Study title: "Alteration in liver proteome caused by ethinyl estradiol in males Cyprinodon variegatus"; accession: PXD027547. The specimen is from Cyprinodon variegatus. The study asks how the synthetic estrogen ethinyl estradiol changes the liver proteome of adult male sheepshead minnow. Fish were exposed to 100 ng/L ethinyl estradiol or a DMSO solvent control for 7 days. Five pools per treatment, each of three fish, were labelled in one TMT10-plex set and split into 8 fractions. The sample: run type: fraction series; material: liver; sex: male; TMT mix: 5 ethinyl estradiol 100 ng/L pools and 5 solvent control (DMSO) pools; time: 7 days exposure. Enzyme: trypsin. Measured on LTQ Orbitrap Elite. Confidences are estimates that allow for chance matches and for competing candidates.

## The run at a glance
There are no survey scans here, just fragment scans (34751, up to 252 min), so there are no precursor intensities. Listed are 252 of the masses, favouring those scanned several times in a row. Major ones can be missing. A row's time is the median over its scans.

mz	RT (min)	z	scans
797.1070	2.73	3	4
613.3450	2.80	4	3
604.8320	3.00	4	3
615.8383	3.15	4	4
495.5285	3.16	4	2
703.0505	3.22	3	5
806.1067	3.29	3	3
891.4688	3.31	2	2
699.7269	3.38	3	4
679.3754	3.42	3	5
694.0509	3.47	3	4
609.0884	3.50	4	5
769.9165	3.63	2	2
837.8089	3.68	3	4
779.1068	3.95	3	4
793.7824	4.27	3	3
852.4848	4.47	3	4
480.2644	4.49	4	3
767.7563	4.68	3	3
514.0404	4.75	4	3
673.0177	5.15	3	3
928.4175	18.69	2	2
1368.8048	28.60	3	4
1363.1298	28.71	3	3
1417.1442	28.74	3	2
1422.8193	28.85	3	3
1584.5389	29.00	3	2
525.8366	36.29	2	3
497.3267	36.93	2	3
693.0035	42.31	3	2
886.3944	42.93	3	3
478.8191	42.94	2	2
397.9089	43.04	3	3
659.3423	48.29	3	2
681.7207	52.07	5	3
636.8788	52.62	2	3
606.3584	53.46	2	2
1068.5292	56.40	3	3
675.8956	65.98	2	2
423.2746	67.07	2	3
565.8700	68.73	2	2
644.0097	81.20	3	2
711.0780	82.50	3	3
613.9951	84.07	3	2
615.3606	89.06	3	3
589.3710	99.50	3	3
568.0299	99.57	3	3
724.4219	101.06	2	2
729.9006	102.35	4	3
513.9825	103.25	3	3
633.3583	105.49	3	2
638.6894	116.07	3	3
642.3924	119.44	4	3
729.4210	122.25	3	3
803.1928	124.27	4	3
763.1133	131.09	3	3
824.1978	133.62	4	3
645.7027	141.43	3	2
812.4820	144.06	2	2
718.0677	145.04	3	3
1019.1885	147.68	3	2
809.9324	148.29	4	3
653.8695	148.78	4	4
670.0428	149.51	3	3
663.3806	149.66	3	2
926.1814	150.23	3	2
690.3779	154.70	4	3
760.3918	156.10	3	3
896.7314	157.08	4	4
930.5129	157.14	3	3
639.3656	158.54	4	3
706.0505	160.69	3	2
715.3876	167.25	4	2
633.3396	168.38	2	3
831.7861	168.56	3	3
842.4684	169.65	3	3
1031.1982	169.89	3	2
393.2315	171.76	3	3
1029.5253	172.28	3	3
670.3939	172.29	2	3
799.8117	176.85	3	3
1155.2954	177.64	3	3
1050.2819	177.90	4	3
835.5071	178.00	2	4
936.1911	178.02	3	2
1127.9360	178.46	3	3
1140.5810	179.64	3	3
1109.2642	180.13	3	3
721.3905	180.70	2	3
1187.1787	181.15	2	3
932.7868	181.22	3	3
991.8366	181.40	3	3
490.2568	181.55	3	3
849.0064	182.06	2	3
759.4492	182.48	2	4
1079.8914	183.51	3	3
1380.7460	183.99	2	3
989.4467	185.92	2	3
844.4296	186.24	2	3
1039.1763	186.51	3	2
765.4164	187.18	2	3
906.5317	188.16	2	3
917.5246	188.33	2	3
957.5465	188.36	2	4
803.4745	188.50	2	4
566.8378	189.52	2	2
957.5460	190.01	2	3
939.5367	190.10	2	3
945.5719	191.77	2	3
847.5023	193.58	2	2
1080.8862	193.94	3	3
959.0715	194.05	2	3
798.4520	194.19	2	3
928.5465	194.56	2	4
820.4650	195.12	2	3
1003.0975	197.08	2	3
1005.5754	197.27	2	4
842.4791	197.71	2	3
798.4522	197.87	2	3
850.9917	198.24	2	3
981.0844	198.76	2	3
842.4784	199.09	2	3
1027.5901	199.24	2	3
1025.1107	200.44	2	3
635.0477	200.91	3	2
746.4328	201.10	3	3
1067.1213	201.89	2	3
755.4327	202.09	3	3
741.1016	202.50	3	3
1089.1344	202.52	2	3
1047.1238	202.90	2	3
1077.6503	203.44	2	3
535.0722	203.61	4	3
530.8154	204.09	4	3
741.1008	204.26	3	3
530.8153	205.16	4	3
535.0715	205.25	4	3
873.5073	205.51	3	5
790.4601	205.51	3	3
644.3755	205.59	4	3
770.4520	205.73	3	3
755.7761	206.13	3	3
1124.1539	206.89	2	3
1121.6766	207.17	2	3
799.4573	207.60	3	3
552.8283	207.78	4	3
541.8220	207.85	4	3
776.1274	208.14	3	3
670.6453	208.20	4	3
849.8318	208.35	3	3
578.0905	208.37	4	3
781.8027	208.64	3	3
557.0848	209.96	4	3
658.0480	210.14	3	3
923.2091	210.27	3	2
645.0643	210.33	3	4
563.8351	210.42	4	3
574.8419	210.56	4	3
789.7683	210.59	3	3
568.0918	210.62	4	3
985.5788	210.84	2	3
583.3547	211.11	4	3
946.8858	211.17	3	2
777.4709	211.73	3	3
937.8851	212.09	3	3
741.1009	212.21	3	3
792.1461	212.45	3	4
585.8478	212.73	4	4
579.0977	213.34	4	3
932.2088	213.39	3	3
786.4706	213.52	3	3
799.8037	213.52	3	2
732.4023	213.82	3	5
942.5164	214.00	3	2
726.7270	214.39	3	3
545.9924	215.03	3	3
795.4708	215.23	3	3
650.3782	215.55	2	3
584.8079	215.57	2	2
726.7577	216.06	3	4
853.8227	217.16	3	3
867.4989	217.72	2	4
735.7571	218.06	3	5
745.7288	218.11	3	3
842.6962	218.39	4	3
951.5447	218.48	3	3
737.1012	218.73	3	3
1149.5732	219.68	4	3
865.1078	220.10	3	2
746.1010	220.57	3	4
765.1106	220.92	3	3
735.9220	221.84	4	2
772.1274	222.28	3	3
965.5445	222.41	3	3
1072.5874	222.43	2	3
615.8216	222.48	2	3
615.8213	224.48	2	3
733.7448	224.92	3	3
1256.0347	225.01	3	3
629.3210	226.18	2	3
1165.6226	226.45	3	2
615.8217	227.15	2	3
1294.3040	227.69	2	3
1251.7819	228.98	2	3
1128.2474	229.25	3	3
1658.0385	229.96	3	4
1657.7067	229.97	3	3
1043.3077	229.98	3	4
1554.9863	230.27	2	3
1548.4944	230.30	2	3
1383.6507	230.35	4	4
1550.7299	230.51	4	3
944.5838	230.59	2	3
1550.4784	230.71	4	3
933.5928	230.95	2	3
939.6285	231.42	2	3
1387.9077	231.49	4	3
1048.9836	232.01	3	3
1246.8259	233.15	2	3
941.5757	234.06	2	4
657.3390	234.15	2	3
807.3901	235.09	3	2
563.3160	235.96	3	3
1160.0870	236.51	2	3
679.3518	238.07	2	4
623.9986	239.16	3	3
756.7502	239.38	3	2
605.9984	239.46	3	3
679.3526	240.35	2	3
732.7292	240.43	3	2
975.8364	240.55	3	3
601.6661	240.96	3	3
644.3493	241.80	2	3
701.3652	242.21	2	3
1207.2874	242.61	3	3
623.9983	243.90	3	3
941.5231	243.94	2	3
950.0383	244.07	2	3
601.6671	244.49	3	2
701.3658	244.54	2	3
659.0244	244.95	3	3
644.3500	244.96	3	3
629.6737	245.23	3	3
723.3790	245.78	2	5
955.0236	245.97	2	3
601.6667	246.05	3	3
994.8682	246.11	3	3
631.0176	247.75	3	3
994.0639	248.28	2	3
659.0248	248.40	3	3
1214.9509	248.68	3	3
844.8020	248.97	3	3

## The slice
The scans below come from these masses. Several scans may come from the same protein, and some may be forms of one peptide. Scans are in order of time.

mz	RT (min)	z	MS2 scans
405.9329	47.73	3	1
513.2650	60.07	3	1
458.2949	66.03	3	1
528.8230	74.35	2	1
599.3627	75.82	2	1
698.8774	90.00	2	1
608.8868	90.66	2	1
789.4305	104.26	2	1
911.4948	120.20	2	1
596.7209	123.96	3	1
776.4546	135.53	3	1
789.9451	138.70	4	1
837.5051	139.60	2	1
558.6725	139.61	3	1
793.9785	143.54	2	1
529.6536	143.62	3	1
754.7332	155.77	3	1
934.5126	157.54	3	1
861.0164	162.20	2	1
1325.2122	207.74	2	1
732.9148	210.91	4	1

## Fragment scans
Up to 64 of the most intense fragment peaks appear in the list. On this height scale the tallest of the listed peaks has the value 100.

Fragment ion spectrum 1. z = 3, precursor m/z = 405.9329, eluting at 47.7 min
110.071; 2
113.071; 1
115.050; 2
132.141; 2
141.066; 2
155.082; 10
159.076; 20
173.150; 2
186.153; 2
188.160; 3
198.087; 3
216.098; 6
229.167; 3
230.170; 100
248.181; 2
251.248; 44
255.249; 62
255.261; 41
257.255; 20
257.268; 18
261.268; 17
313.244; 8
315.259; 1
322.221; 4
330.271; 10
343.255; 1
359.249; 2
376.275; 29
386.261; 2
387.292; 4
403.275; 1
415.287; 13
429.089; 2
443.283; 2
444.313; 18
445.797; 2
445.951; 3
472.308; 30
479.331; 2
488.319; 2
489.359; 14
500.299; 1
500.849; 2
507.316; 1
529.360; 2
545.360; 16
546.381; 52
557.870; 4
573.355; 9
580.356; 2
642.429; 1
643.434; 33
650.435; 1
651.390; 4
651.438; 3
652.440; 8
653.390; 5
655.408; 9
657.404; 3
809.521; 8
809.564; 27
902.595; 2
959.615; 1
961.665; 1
Assignments: 141.066 (b2-H2O), 159.076 (b2), 198.087 (b3-H2O), 216.098 (b3), 230.170 (cleaved tag), 322.221 (y4 2+), 359.249 (y1-NH3), 376.275 (y1), 472.308 (int(GGK[+229.1629])), 489.359 (y2), 500.849 (y5 2+), 529.360 (y6 2+), 545.360 (a4), 546.381 (y3), 557.870 (y7 2+), 573.355 (b4), 643.434 (y4)
Call: TGGK[+229.1629]PGLK[+229.1629] 99%
Protein: Amylo-alpha-1, 6-glucosidase, 4-alpha-glucanotransferase a (A0A3Q2DR60)

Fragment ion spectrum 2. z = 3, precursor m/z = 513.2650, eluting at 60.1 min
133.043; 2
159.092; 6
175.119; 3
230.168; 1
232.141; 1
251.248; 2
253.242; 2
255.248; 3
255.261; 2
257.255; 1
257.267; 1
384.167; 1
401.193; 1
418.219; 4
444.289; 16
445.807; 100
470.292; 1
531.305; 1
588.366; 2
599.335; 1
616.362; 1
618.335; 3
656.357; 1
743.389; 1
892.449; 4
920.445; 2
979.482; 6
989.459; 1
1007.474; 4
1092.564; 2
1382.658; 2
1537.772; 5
Assignments: 133.043 (imm. C(cam)), 159.092 (imm. W), 175.119 (y1), 230.168 (cleaved tag), 232.141 (y2), 401.193 (y3-NH3), 418.219 (y3), 470.292 (b2-NH3), 531.305 (y4), 588.366 (a3), 599.335 (b3-NH3), 616.362 (b3), 618.335 (y5), 656.357 (b4-NH3), 743.389 (b5-NH3), 892.449 (a6), 920.445 (b6), 979.482 (a7), 989.459 (b7-H2O), 1007.474 (b7), 1537.772 (precursor)
Call: [+229.1629]-RTEGSC[+57.0215]SIWGR 99%
Protein: 7-dehydrocholesterol reductase (A0A3Q2CTS2)

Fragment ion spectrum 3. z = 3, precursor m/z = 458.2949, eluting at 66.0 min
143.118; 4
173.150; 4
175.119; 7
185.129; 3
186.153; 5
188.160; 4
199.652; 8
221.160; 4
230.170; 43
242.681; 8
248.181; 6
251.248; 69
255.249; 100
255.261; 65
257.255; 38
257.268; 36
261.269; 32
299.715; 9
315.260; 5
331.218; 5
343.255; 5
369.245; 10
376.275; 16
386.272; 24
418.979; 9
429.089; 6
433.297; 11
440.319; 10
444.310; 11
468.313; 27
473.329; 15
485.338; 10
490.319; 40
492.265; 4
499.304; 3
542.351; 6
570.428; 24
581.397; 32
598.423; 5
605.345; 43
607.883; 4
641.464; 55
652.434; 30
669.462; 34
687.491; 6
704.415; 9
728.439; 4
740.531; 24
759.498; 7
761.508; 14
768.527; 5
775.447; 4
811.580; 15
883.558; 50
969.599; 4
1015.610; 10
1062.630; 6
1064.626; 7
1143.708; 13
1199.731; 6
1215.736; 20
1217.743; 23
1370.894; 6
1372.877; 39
Assignments: 230.170 (cleaved tag), 299.715 (b3 2+), 376.275 (y1), 386.272 (b1), 433.297 (y2), 468.313 (b2-NH3), 485.338 (b2), 490.319 (y3), 499.304 (b8 2+), 570.428 (a3), 581.397 (b3-NH3), 598.423 (b3), 605.345 (y4), 641.464 (a4), 652.434 (b4-NH3), 669.462 (b4), 704.415 (y5), 740.531 (a5), 768.527 (b5), 775.447 (y6), 883.558 (b6), 969.599 (y8-H2O)
Call: [+229.1629]-RVLAVDGGK[+229.1629] 99%
Protein: Small ribosomal subunit protein uS17 (A0A3Q2CZ94)

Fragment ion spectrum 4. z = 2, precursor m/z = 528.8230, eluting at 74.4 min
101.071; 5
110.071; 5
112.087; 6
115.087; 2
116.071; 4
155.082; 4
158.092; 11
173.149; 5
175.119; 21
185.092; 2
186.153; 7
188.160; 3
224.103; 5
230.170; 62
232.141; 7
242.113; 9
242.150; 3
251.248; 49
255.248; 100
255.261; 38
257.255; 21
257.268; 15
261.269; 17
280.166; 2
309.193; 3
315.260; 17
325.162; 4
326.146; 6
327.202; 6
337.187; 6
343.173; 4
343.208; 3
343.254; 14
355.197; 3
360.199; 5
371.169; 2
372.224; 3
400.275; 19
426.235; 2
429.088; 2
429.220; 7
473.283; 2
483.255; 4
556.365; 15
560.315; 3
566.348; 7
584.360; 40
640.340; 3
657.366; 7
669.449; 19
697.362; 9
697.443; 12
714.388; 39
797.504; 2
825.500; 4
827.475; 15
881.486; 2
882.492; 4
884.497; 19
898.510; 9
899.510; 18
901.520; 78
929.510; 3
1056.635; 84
Assignments: 101.071 (imm. Q), 112.087 (imm. R-NH3), 158.092 (y1-NH3), 175.119 (y1), 224.103 (int(GPS-H2O)), 230.170 (cleaved tag), 232.141 (y2), 242.113 (int(GPS)), 315.260 (a1), 343.173 (y3-NH3), 343.254 (b1), 355.197 (int(GPSL)), 360.199 (y3), 400.275 (b2), 426.235 (int(PSLQ)), 473.283 (y4), 483.255 (int(PSLQG)), 556.365 (a4), 560.315 (y5), 566.348 (b4-H2O), 584.360 (b4), 640.340 (y6-NH3), 657.366 (y6), 669.449 (a5), 697.362 (y7-NH3), 697.443 (b5), 714.388 (y7), 797.504 (a6), 825.500 (b6), 1056.635 (precursor)
Call: [+229.1629]-LGPSLQGR 99%
Protein: Amylo-alpha-1, 6-glucosidase, 4-alpha-glucanotransferase a (A0A3Q2DR60)

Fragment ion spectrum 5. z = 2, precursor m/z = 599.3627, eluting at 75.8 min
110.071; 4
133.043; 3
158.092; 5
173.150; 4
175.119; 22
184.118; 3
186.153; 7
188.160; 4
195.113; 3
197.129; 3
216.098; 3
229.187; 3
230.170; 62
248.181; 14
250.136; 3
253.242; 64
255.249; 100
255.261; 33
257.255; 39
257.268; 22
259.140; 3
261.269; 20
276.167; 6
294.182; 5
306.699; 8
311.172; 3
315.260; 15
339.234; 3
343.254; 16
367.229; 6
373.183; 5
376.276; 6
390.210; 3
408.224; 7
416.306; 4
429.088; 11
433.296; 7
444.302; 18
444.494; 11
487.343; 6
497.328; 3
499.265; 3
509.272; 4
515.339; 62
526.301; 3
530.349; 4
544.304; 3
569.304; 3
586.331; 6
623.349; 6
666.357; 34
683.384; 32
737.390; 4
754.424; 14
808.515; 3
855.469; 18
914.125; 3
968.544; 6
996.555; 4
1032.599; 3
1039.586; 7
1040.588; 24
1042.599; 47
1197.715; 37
Assignments: 158.092 (y1-NH3), 175.119 (y1), 230.170 (cleaved tag), 259.140 (y2-NH3), 276.167 (y2), 294.182 (int(PPV)), 311.172 (int(PVN)), 315.260 (a1), 343.254 (b1), 373.183 (y3-NH3), 390.210 (y3), 408.224 (int(PPVN)), 416.306 (a2), 444.302 (b2), 487.343 (a3), 497.328 (b3-H2O), 509.272 (int(PPVNT)), 515.339 (b3), 569.304 (y5-NH3), 586.331 (y5), 666.357 (y6-NH3), 683.384 (y6), 737.390 (y7-NH3), 754.424 (y7), 808.515 (b6), 855.469 (y8), 1197.715 (precursor)
Call: [+229.1629]-LTAPPVNTR 99%
Protein: Stalled ribosome sensor GCN1-like HEAT repeats region domain-containing protein (A0A3Q2CXH6)

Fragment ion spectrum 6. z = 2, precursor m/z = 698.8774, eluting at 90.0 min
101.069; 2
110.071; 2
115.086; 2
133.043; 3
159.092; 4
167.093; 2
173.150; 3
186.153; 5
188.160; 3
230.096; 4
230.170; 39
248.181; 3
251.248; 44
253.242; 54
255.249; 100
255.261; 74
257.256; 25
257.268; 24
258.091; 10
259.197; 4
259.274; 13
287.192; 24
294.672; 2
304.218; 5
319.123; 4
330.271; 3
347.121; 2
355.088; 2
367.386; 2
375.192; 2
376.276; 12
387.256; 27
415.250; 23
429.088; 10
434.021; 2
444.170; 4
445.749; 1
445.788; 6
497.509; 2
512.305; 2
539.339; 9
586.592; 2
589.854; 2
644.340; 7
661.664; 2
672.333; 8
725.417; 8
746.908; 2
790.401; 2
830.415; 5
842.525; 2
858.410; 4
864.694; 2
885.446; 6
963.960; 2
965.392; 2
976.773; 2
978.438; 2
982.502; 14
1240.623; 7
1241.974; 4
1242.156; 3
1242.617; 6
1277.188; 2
Assignments: 133.043 (imm. C(cam)), 159.092 (imm. W), 230.170 (cleaved tag), 259.197 (a1), 287.192 (b1), 376.276 (y1), 387.256 (a2), 415.250 (b2), 444.170 (int(PC[+57.0215]W)), 512.305 (b3), 539.339 (y2), 644.340 (a4), 672.333 (b4), 725.417 (y3), 830.415 (a5), 858.410 (b5), 885.446 (y4), 982.502 (y5)
Call: [+229.1629]-GQPC[+57.0215]WYK[+229.1629] 99%
Protein: Farnesyl pyrophosphate synthase (A0A3Q2DIQ9)

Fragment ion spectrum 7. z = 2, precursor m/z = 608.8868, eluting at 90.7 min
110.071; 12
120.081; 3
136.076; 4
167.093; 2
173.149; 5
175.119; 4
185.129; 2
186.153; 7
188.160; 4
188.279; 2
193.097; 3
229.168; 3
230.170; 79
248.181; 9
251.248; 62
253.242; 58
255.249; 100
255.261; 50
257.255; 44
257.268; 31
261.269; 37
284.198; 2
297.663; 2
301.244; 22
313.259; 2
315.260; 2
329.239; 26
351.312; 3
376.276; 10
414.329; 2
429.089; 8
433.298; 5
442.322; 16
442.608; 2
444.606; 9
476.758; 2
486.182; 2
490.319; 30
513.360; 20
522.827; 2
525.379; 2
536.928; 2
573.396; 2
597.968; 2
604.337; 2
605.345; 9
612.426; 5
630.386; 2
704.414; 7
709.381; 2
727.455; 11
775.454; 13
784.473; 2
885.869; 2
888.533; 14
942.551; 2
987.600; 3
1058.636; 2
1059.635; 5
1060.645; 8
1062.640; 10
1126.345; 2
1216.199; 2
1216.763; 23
Compared with scan 3, the neutral mass is about 156.10 Da lighter. Recurring here: that scan's y1, y2, y3, y4, y5 and y6. Shifted by that mass: scan 3's b2 to 329.239 (b1 here), b3 to 442.322 (b2 here), b4 to 513.360 (b3 here), b5 to 612.426 (b4 here), b6 to 727.455 (b5 here).
Assignments: 230.170 (cleaved tag), 284.198 (int(LAV)), 301.244 (a1), 329.239 (b1), 376.276 (y1), 414.329 (a2), 433.298 (y2), 442.322 (b2), 490.319 (y3), 513.360 (b3), 605.345 (y4), 612.426 (b4), 704.414 (y5), 727.455 (b5), 775.454 (y6), 784.473 (b6), 888.533 (y7), 1216.763 (precursor)
Call: [+229.1629]-VLAVDGGK[+229.1629] 99%
Protein: Small ribosomal subunit protein uS17 (A0A3Q2CZ94)

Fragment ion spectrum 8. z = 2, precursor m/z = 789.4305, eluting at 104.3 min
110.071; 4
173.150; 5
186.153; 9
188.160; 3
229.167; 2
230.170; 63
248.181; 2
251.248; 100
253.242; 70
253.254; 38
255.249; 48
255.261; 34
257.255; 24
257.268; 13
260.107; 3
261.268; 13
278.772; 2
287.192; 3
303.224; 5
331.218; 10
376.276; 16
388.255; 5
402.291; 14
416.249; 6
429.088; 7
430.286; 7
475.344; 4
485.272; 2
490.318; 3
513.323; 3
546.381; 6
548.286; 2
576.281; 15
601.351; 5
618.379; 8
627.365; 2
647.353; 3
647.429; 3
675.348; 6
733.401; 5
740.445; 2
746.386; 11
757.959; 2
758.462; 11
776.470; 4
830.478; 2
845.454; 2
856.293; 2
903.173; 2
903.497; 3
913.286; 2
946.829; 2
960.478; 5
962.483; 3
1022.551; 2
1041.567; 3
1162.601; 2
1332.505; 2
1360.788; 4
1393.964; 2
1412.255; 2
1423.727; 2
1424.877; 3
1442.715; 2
Assignments: 230.170 (cleaved tag), 376.276 (y1), 388.255 (a1), 416.249 (b1), 490.318 (y2), 548.286 (a2), 576.281 (b2), 601.351 (y3-NH3), 618.379 (y3), 647.353 (a3), 675.348 (b3), 733.401 (y4), 746.386 (b4), 845.454 (b5), 960.478 (b6), 1162.601 (y8)
Call: [+229.1629]-WC[+57.0215]VAVDQNK[+229.1629] 90%
Protein: Deoxyribonuclease-2-alpha (A0A3Q2GJ64)

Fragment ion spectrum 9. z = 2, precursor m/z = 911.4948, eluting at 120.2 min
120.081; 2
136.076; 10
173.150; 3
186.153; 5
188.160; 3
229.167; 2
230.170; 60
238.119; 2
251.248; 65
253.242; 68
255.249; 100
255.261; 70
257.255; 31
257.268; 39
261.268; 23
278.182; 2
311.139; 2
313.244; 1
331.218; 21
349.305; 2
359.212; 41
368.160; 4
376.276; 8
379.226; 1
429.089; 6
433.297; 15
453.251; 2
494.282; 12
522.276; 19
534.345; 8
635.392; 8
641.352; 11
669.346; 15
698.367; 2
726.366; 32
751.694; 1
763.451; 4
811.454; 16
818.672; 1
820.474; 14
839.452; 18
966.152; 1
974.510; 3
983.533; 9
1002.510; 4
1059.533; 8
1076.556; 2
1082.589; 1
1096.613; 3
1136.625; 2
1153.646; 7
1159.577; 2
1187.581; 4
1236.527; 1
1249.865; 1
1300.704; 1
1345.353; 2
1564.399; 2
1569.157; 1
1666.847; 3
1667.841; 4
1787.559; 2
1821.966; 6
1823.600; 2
Assignments: 120.081 (imm. F), 136.076 (imm. Y), 230.170 (cleaved tag), 331.218 (a1), 359.212 (b1), 368.160 (int(YFG)), 376.276 (y1), 433.297 (y2), 494.282 (a2), 522.276 (b2), 534.345 (y3), 635.392 (y4), 641.352 (a3), 669.346 (b3), 698.367 (a4), 726.366 (b4), 763.451 (y5), 811.454 (a5), 820.474 (y6), 839.452 (b5), 983.533 (y7), 1002.510 (b6), 1059.533 (b7), 1096.613 (y8), 1136.625 (y9-NH3), 1153.646 (y9), 1187.581 (b8), 1300.704 (y10), 1821.966 (precursor)
Call: [+229.1629]-EYFGLYGQTTGK[+229.1629] 99%
Protein: small monomeric GTPase (A0A3Q2EJB3)

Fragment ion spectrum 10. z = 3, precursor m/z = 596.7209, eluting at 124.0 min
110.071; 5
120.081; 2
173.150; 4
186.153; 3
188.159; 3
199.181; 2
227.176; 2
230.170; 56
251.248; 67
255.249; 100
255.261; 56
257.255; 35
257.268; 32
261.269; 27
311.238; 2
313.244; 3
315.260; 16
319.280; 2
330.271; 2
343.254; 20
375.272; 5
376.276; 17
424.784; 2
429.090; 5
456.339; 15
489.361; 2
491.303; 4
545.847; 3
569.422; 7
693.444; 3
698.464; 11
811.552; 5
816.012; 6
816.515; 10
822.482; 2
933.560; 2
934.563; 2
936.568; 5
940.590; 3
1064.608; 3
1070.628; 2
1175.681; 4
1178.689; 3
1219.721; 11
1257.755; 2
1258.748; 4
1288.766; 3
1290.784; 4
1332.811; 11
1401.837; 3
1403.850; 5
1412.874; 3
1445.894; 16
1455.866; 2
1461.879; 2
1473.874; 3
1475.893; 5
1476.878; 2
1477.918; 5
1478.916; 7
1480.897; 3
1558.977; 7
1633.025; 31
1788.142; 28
Assignments: 230.170 (cleaved tag), 315.260 (a1), 343.254 (b1), 376.276 (y1), 424.784 (y3 2+), 456.339 (b2), 491.303 (y2), 545.847 (y5 2+), 569.422 (b3), 698.464 (b4), 811.552 (b5), 940.590 (b6), 1219.721 (y6), 1332.811 (y7), 1412.874 (b8), 1445.894 (y8), 1788.142 (precursor)
Call: [+229.1629]-IILELEK[+229.1629]DK[+229.1629] 99%
Protein: Mitochondrial proton/calcium exchanger protein (A0A3Q2CFZ5)

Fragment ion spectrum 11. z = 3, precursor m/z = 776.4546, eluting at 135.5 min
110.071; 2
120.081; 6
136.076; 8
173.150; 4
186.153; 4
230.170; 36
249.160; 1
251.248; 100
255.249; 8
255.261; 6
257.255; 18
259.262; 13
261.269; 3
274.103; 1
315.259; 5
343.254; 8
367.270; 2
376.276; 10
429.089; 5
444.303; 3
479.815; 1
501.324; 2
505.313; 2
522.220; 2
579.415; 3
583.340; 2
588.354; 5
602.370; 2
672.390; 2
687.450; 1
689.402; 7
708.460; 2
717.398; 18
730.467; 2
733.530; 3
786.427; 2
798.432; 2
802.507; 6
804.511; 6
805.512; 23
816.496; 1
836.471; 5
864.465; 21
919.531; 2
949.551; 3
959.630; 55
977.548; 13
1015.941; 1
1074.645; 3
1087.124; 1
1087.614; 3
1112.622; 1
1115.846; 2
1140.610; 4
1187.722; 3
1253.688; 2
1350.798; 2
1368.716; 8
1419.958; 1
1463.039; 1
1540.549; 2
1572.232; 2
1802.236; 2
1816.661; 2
Assignments: 120.081 (imm. F), 136.076 (imm. Y), 230.170 (cleaved tag), 274.103 (int(GSE)), 315.259 (a1), 343.254 (b1), 367.270 (y2 2+), 376.276 (y1), 444.303 (b2), 501.324 (b3), 588.354 (b4), 689.402 (a5), 717.398 (b5), 733.530 (y2), 836.471 (a6), 864.465 (b6), 949.551 (a7), 959.630 (y4), 977.548 (b7), 1074.645 (y5), 1112.622 (a8), 1140.610 (b8), 1187.722 (y6), 1253.688 (b9), 1350.798 (y7), 1368.716 (b10)
Call: [+229.1629]-LTGSEFLYIDPEK[+229.1629]K[+229.1629] 99%
Protein: Deoxyribonuclease-2-alpha (A0A3Q2GJ64)

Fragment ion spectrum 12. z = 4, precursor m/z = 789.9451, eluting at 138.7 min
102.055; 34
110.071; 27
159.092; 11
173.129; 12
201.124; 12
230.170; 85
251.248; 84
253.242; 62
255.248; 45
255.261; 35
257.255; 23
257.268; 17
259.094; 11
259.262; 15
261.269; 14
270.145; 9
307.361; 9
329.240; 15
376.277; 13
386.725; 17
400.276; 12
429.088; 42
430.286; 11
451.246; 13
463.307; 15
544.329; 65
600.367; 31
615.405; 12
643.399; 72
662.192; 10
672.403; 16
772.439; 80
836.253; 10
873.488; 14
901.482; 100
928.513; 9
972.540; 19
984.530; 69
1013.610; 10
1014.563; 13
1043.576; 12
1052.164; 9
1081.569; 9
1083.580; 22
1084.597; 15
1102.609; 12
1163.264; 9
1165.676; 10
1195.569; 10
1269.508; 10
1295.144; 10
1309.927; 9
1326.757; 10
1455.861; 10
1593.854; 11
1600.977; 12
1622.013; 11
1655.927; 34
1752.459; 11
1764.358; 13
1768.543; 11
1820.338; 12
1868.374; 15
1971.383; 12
Assignments: 102.055 (imm. E), 110.071 (imm. H), 159.092 (imm. W), 230.170 (cleaved tag), 270.145 (int(PTA)), 329.240 (b1), 376.277 (y1), 430.286 (b2), 463.307 (y2), 544.329 (b3), 600.367 (y3), 615.405 (a4), 643.399 (b4), 672.403 (int(GAWK[+229.1629])), 772.439 (b5), 873.488 (a6), 901.482 (b6), 984.530 (y7), 1014.563 (b7), 1083.580 (b8-H2O), 1655.927 (y11)
Call: [+229.1629]-VTNVEELSISSLGAWK[+229.1629]PTADHSK[+229.1629] 99%
Protein: Deoxyribonuclease-2-alpha (A0A3Q2GJ64)

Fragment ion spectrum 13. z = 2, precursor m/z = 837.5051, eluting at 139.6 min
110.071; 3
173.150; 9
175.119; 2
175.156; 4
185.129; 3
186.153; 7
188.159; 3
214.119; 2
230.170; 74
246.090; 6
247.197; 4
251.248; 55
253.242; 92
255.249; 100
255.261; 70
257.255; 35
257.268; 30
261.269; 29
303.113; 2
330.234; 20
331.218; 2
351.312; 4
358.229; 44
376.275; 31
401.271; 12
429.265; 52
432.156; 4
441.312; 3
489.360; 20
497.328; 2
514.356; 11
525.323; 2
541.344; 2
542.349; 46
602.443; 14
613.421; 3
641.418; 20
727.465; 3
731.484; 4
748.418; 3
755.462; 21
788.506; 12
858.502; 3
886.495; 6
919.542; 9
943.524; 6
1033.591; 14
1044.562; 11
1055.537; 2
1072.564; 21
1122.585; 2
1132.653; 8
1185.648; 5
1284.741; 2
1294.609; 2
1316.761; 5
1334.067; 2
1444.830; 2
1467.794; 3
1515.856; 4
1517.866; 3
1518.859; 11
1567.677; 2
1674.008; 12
Assignments: 230.170 (cleaved tag), 303.113 (int(NMG)), 330.234 (a1), 358.229 (b1), 376.275 (y1), 401.271 (a2), 429.265 (b2), 432.156 (int(NMGE)), 489.360 (y2), 514.356 (a3), 525.323 (b3-NH3), 542.349 (b3), 602.443 (y3), 613.421 (a4), 641.418 (b4), 727.465 (a5), 731.484 (y4), 755.462 (b5), 788.506 (y5), 858.502 (a6), 886.495 (b6), 919.542 (y6), 943.524 (b7), 1033.591 (y7), 1055.537 (b8-NH3), 1072.564 (b8), 1132.653 (y8), 1185.648 (b9), 1674.008 (precursor)
Call: [+229.1629]-QALVNMGEILK[+229.1629] 99%
Protein: 2-iminobutanoate/2-iminopropanoate deaminase (A0A3Q2DIC4)

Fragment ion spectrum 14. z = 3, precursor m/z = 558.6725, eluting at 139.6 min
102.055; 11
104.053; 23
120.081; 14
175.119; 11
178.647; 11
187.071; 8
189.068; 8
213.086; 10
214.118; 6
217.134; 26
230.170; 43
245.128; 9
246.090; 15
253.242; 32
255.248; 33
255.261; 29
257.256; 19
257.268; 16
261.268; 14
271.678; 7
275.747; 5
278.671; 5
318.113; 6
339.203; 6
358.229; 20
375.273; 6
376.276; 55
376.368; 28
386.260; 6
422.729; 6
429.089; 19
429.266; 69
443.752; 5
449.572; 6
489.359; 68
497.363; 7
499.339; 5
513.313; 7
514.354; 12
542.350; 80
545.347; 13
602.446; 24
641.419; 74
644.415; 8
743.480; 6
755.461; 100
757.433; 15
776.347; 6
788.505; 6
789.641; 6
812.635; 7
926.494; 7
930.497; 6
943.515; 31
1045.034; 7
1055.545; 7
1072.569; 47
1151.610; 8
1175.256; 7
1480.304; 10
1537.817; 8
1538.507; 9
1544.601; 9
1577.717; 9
The same neutral mass as scan 13, in a different charge state and at about the same time. Recurring here: that scan's b4, b5, b7, b8, y1, y2, y3 and y5.
Assignments: 102.055 (imm. E), 104.053 (imm. M), 187.071 (int(GE)), 189.068 (int(MG)), 214.118 (int(VN)), 230.170 (cleaved tag), 246.090 (int(NM)), 318.113 (int(MGE)), 358.229 (b1), 376.276 (y1), 429.266 (b2), 489.359 (y2), 514.354 (a3), 542.350 (b3), 602.446 (y3), 641.419 (b4), 755.461 (b5), 788.505 (y5), 926.494 (b7-NH3), 943.515 (b7), 1055.545 (b8-NH3), 1072.569 (b8)
Call: [+229.1629]-QALVNMGEILK[+229.1629] 99%
Protein: 2-iminobutanoate/2-iminopropanoate deaminase (A0A3Q2DIC4)

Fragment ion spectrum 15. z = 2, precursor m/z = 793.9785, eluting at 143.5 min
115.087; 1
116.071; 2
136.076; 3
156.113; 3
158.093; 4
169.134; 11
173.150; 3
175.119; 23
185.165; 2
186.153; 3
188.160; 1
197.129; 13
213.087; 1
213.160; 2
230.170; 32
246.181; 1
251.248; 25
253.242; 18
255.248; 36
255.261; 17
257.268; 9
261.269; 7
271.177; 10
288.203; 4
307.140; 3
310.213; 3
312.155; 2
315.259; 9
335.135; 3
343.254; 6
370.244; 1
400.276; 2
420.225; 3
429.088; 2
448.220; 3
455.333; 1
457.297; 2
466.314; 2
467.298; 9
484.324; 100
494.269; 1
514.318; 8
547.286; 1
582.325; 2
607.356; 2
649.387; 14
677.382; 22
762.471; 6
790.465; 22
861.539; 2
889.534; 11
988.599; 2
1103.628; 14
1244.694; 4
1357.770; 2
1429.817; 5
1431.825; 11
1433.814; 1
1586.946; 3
Assignments: 136.076 (imm. Y), 158.093 (y1-NH3), 169.134 (int(PV-CO)), 175.119 (y1), 185.165 (int(IV-CO)), 197.129 (int(PV)), 213.087 (int(DP)), 213.160 (int(IV)), 230.170 (cleaved tag), 271.177 (y2-NH3), 288.203 (y2), 310.213 (int(PVL)), 312.155 (int(VDP)), 315.259 (a1), 335.135 (int(GGGY)), 343.254 (b1), 370.244 (y3-NH3), 400.276 (b2), 457.297 (b3), 466.314 (y4-H2O), 467.298 (y4-NH3), 484.324 (y4), 514.318 (b4), 582.325 (y5-NH3), 649.387 (a5), 677.382 (b5), 762.471 (a6), 790.465 (b6), 861.539 (a7), 889.534 (b7), 988.599 (b8), 1103.628 (b9), 1244.694 (y12), 1586.946 (precursor)
Call: [+229.1629]-LGGGYIVVDPVLR 99%
Protein: Amylo-alpha-1, 6-glucosidase, 4-alpha-glucanotransferase a (A0A3Q2DR60)

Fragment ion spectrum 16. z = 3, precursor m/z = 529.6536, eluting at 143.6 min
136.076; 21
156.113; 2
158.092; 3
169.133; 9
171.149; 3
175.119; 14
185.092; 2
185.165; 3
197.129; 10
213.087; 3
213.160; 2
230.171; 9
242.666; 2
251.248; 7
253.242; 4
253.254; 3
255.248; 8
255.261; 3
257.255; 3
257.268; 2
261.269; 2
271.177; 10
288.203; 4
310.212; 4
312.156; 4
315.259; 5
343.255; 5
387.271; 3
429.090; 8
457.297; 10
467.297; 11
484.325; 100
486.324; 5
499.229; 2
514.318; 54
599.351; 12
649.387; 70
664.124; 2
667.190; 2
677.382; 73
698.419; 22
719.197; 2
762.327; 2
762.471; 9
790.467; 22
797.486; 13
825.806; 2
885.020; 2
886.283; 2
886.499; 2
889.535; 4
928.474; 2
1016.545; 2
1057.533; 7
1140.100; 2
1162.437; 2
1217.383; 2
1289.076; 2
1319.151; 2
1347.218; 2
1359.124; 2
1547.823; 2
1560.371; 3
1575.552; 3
Same neutral mass as scan 15, at another charge and at about the same time. Shared peaks include that scan's b3, b4, b5, b6, b7, y1, y2 and y4.
Assignments: 136.076 (imm. Y), 158.092 (y1-NH3), 169.133 (int(PV-CO)), 175.119 (y1), 185.092 (int(DP-CO)), 185.165 (int(IV-CO)), 197.129 (int(PV)), 213.087 (int(DP)), 213.160 (int(IV)), 230.171 (cleaved tag), 242.666 (y4 2+), 271.177 (y2-NH3), 288.203 (y2), 310.212 (int(PVL)), 312.156 (int(VDP)), 315.259 (a1), 343.255 (b1), 387.271 (y3), 457.297 (b3), 467.297 (y4-NH3), 484.325 (y4), 486.324 (a4), 514.318 (b4), 599.351 (y5), 649.387 (a5), 677.382 (b5), 698.419 (y6), 762.471 (a6), 790.467 (b6), 797.486 (y7), 889.535 (b7)
Call: [+229.1629]-LGGGYIVVDPVLR 99%
Protein: Amylo-alpha-1, 6-glucosidase, 4-alpha-glucanotransferase a (A0A3Q2DR60)

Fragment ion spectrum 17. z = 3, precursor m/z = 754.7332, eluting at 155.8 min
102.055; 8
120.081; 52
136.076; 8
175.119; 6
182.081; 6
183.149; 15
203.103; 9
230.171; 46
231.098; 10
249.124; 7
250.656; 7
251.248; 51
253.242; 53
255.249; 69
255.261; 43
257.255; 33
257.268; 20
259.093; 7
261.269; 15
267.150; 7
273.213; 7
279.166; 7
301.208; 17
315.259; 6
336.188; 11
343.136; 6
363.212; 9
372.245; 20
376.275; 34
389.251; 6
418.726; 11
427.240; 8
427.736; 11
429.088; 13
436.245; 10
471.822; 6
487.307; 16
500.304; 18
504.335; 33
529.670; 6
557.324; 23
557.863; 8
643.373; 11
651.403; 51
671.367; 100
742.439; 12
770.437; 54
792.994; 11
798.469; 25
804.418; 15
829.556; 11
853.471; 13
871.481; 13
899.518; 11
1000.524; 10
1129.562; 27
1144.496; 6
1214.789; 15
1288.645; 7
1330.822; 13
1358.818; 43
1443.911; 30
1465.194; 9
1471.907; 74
Assignments: 102.055 (imm. E), 120.081 (imm. F), 230.171 (cleaved tag), 273.213 (a1), 301.208 (b1), 372.245 (b2), 376.275 (y1), 487.307 (y2-NH3), 500.304 (b3), 504.335 (y2), 557.324 (b4), 643.373 (a5), 651.403 (y3), 671.367 (b5), 742.439 (a6), 770.437 (b6), 798.469 (y4), 853.471 (b7-H2O), 871.481 (b7), 899.518 (y5), 1000.524 (b8), 1129.562 (b9)
Call: [+229.1629]-AAQGNVTEEFSTFFQK[+229.1629] 99%
Protein: Mitochondrial proton/calcium exchanger protein (A0A3Q2CFZ5)

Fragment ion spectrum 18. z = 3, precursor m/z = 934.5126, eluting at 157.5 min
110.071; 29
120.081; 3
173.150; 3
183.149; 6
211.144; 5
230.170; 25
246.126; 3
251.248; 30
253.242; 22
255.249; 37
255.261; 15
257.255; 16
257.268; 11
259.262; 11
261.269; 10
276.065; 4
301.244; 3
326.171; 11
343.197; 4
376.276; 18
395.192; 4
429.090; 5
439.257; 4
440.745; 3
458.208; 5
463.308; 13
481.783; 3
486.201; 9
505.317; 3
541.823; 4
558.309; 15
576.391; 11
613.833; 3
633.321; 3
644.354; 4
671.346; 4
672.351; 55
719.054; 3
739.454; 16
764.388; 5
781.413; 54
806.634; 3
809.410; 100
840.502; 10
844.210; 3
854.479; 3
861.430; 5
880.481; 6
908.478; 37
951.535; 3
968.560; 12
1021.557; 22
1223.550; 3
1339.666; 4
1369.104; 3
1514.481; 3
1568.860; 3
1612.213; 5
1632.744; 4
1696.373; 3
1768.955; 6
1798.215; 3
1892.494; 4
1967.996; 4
Assignments: 110.071 (imm. H), 183.149 (int(LP-CO)), 211.144 (int(LP)), 230.170 (cleaved tag), 276.065 (int(DC[+57.0215])), 301.244 (a1), 326.171 (int(PLD)), 343.197 (int(TIQ)), 376.276 (y1), 439.257 (int(LPLD)), 463.308 (y2), 486.201 (int(PLDC[+57.0215])), 558.309 (b4), 576.391 (y3), 644.354 (a5), 672.351 (b5), 739.454 (y4), 781.413 (a6), 809.410 (b6), 840.502 (y5), 880.481 (a7), 908.478 (b7), 951.535 (y6-NH3), 968.560 (y6), 1021.557 (b8)
Call: [+229.1629]-VGGDNHVLPLDC[+57.0215]ITIQTYLSK[+229.1629] 99%
Protein: Amylo-alpha-1, 6-glucosidase, 4-alpha-glucanotransferase a (A0A3Q2DR60)

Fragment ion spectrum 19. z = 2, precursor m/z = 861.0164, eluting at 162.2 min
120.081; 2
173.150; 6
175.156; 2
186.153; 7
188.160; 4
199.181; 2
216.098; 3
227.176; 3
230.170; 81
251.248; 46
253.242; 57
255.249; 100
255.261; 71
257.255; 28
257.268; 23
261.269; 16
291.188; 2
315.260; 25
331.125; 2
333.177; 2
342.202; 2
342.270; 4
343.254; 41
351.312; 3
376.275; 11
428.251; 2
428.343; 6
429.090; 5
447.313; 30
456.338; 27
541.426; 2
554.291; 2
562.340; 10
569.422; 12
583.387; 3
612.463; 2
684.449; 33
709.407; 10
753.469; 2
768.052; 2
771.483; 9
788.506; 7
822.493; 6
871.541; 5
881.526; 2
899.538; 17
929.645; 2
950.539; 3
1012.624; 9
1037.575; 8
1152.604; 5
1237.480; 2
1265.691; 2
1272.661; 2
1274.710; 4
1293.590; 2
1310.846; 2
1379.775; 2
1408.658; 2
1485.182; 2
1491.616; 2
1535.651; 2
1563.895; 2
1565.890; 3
Assignments: 120.081 (imm. F), 230.170 (cleaved tag), 315.260 (a1), 331.125 (int(DSQ)), 342.202 (int(LLD)), 343.254 (b1), 376.275 (y1), 428.343 (a2), 447.313 (y2), 456.338 (b2), 541.426 (a3), 562.340 (y3), 569.422 (b3), 684.449 (b4), 709.407 (y4), 753.469 (b5-H2O), 771.483 (b5), 822.493 (y5), 871.541 (a6), 881.526 (b6-H2O), 899.538 (b6), 1012.624 (b7), 1037.575 (y7), 1152.604 (y8), 1265.691 (y9), 1274.710 (b9)
Call: [+229.1629]-LLLDSQLFDAK[+229.1629] 99%
Protein: Farnesyl pyrophosphate synthase (A0A3Q2DIQ9)

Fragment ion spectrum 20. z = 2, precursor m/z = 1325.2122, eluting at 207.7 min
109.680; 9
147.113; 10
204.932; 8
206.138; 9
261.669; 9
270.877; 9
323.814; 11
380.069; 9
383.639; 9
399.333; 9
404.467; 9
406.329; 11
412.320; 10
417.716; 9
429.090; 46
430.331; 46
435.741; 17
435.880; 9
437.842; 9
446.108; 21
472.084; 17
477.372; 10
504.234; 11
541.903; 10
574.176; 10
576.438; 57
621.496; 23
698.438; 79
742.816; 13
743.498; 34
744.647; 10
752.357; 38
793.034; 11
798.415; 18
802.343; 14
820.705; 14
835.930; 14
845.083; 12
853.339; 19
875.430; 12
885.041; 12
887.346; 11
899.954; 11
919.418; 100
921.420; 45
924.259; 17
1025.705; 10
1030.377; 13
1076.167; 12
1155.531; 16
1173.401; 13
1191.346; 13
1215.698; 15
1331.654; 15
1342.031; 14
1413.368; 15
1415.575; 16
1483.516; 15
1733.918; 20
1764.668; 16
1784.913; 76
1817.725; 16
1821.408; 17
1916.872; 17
Assignments: nothing assigned
Call: not identified

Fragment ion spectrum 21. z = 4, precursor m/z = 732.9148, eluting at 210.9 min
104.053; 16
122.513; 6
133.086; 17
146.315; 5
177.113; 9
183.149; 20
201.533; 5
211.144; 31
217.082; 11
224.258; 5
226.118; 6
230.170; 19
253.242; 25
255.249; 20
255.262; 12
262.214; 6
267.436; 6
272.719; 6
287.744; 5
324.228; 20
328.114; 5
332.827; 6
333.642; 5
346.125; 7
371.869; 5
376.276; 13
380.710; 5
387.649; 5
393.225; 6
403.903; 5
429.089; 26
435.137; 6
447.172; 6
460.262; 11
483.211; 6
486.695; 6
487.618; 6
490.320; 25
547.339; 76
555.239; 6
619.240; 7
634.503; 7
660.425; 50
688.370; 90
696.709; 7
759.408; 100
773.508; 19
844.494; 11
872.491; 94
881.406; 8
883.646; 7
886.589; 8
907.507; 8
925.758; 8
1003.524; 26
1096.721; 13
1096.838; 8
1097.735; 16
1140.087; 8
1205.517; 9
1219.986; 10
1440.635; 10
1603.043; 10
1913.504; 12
Assignments: 104.053 (imm. M), 183.149 (int(PI-CO)), 211.144 (int(PI)), 217.082 (int(TD)), 230.170 (cleaved tag), 324.228 (int(PIL)), 328.114 (int(TDE-H2O)), 346.125 (int(TDE)), 376.276 (y1), 447.172 (int(TDET)), 460.262 (b2), 490.320 (y2), 547.339 (y3), 660.425 (y4), 688.370 (b4), 759.408 (b5), 773.508 (y5), 844.494 (a6), 872.491 (b6), 886.589 (y6), 1003.524 (b7), 1096.721 (y8)
Call: [+229.1629]-TELDALMTDETIGNVPILILGNK[+229.1629] 99%
Protein: small monomeric GTPase (A0A3Q2EJB3)

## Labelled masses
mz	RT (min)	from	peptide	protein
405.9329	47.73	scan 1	TGGK[+229.1629]PGLK[+229.1629]	Amylo-alpha-1, 6-glucosidase, 4-alpha-glucanotransferase a (A0A3Q2DR60)
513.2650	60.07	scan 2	[+229.1629]-RTEGSC[+57.0215]SIWGR	7-dehydrocholesterol reductase (A0A3Q2CTS2)
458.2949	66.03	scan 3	[+229.1629]-RVLAVDGGK[+229.1629]	Small ribosomal subunit protein uS17 (A0A3Q2CZ94)
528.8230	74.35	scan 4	[+229.1629]-LGPSLQGR	Amylo-alpha-1, 6-glucosidase, 4-alpha-glucanotransferase a (A0A3Q2DR60)
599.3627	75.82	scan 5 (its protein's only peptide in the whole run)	[+229.1629]-LTAPPVNTR	Stalled ribosome sensor GCN1-like HEAT repeats region domain-containing protein (A0A3Q2CXH6) (rests on one peptide)
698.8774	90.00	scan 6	[+229.1629]-GQPC[+57.0215]WYK[+229.1629]	Farnesyl pyrophosphate synthase (A0A3Q2DIQ9)
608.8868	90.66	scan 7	[+229.1629]-VLAVDGGK[+229.1629]	Small ribosomal subunit protein uS17 (A0A3Q2CZ94)
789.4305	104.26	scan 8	[+229.1629]-WC[+57.0215]VAVDQNK[+229.1629]	Deoxyribonuclease-2-alpha (A0A3Q2GJ64)
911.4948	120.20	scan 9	[+229.1629]-EYFGLYGQTTGK[+229.1629]	small monomeric GTPase (A0A3Q2EJB3)
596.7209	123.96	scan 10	[+229.1629]-IILELEK[+229.1629]DK[+229.1629]	Mitochondrial proton/calcium exchanger protein (A0A3Q2CFZ5)
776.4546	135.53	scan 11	[+229.1629]-LTGSEFLYIDPEK[+229.1629]K[+229.1629]	Deoxyribonuclease-2-alpha (A0A3Q2GJ64)
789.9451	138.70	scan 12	[+229.1629]-VTNVEELSISSLGAWK[+229.1629]PTADHSK[+229.1629]	Deoxyribonuclease-2-alpha (A0A3Q2GJ64)
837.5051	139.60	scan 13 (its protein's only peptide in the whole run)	[+229.1629]-QALVNMGEILK[+229.1629]	2-iminobutanoate/2-iminopropanoate deaminase (A0A3Q2DIC4) (rests on one peptide)
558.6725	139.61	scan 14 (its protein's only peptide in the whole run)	[+229.1629]-QALVNMGEILK[+229.1629]	2-iminobutanoate/2-iminopropanoate deaminase (A0A3Q2DIC4) (rests on one peptide)
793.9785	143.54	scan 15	[+229.1629]-LGGGYIVVDPVLR	Amylo-alpha-1, 6-glucosidase, 4-alpha-glucanotransferase a (A0A3Q2DR60)
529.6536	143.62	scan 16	[+229.1629]-LGGGYIVVDPVLR	Amylo-alpha-1, 6-glucosidase, 4-alpha-glucanotransferase a (A0A3Q2DR60)
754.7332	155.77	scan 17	[+229.1629]-AAQGNVTEEFSTFFQK[+229.1629]	Mitochondrial proton/calcium exchanger protein (A0A3Q2CFZ5)
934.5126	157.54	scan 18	[+229.1629]-VGGDNHVLPLDC[+57.0215]ITIQTYLSK[+229.1629]	Amylo-alpha-1, 6-glucosidase, 4-alpha-glucanotransferase a (A0A3Q2DR60)
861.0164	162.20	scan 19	[+229.1629]-LLLDSQLFDAK[+229.1629]	Farnesyl pyrophosphate synthase (A0A3Q2DIQ9)
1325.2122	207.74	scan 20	not assigned	-
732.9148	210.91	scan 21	[+229.1629]-TELDALMTDETIGNVPILILGNK[+229.1629]	small monomeric GTPase (A0A3Q2EJB3)

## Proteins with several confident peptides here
- Scans 1, 4, 15, 16 and 18: 4 peptides of Amylo-alpha-1, 6-glucosidase, 4-alpha-glucanotransferase a (A0A3Q2DR60). These scans cover residues 40-47, 104-137 and 325-332 of its 593 residues.
- Scans 3 and 7: 2 peptides of Small ribosomal subunit protein uS17 (A0A3Q2CZ94). These scans cover residues 22-30 of its 161 residues.
- Scans 6 and 19: 2 peptides of Farnesyl pyrophosphate synthase (A0A3Q2DIQ9). These scans cover residues 24-34 and 128-134 of its 367 residues.
- Scans 8, 11 and 12: 3 peptides of Deoxyribonuclease-2-alpha (A0A3Q2GJ64). These scans cover residues 50-63 and 278-309 of its 376 residues.
- Scans 9 and 21: 2 peptides of small monomeric GTPase (A0A3Q2EJB3). These scans cover residues 113-135 and 149-160 of its 198 residues.
- Scans 10 and 17: 2 peptides of Mitochondrial proton/calcium exchanger protein (A0A3Q2CFZ5). These scans cover residues 163-178 and 511-519 of its 637 residues.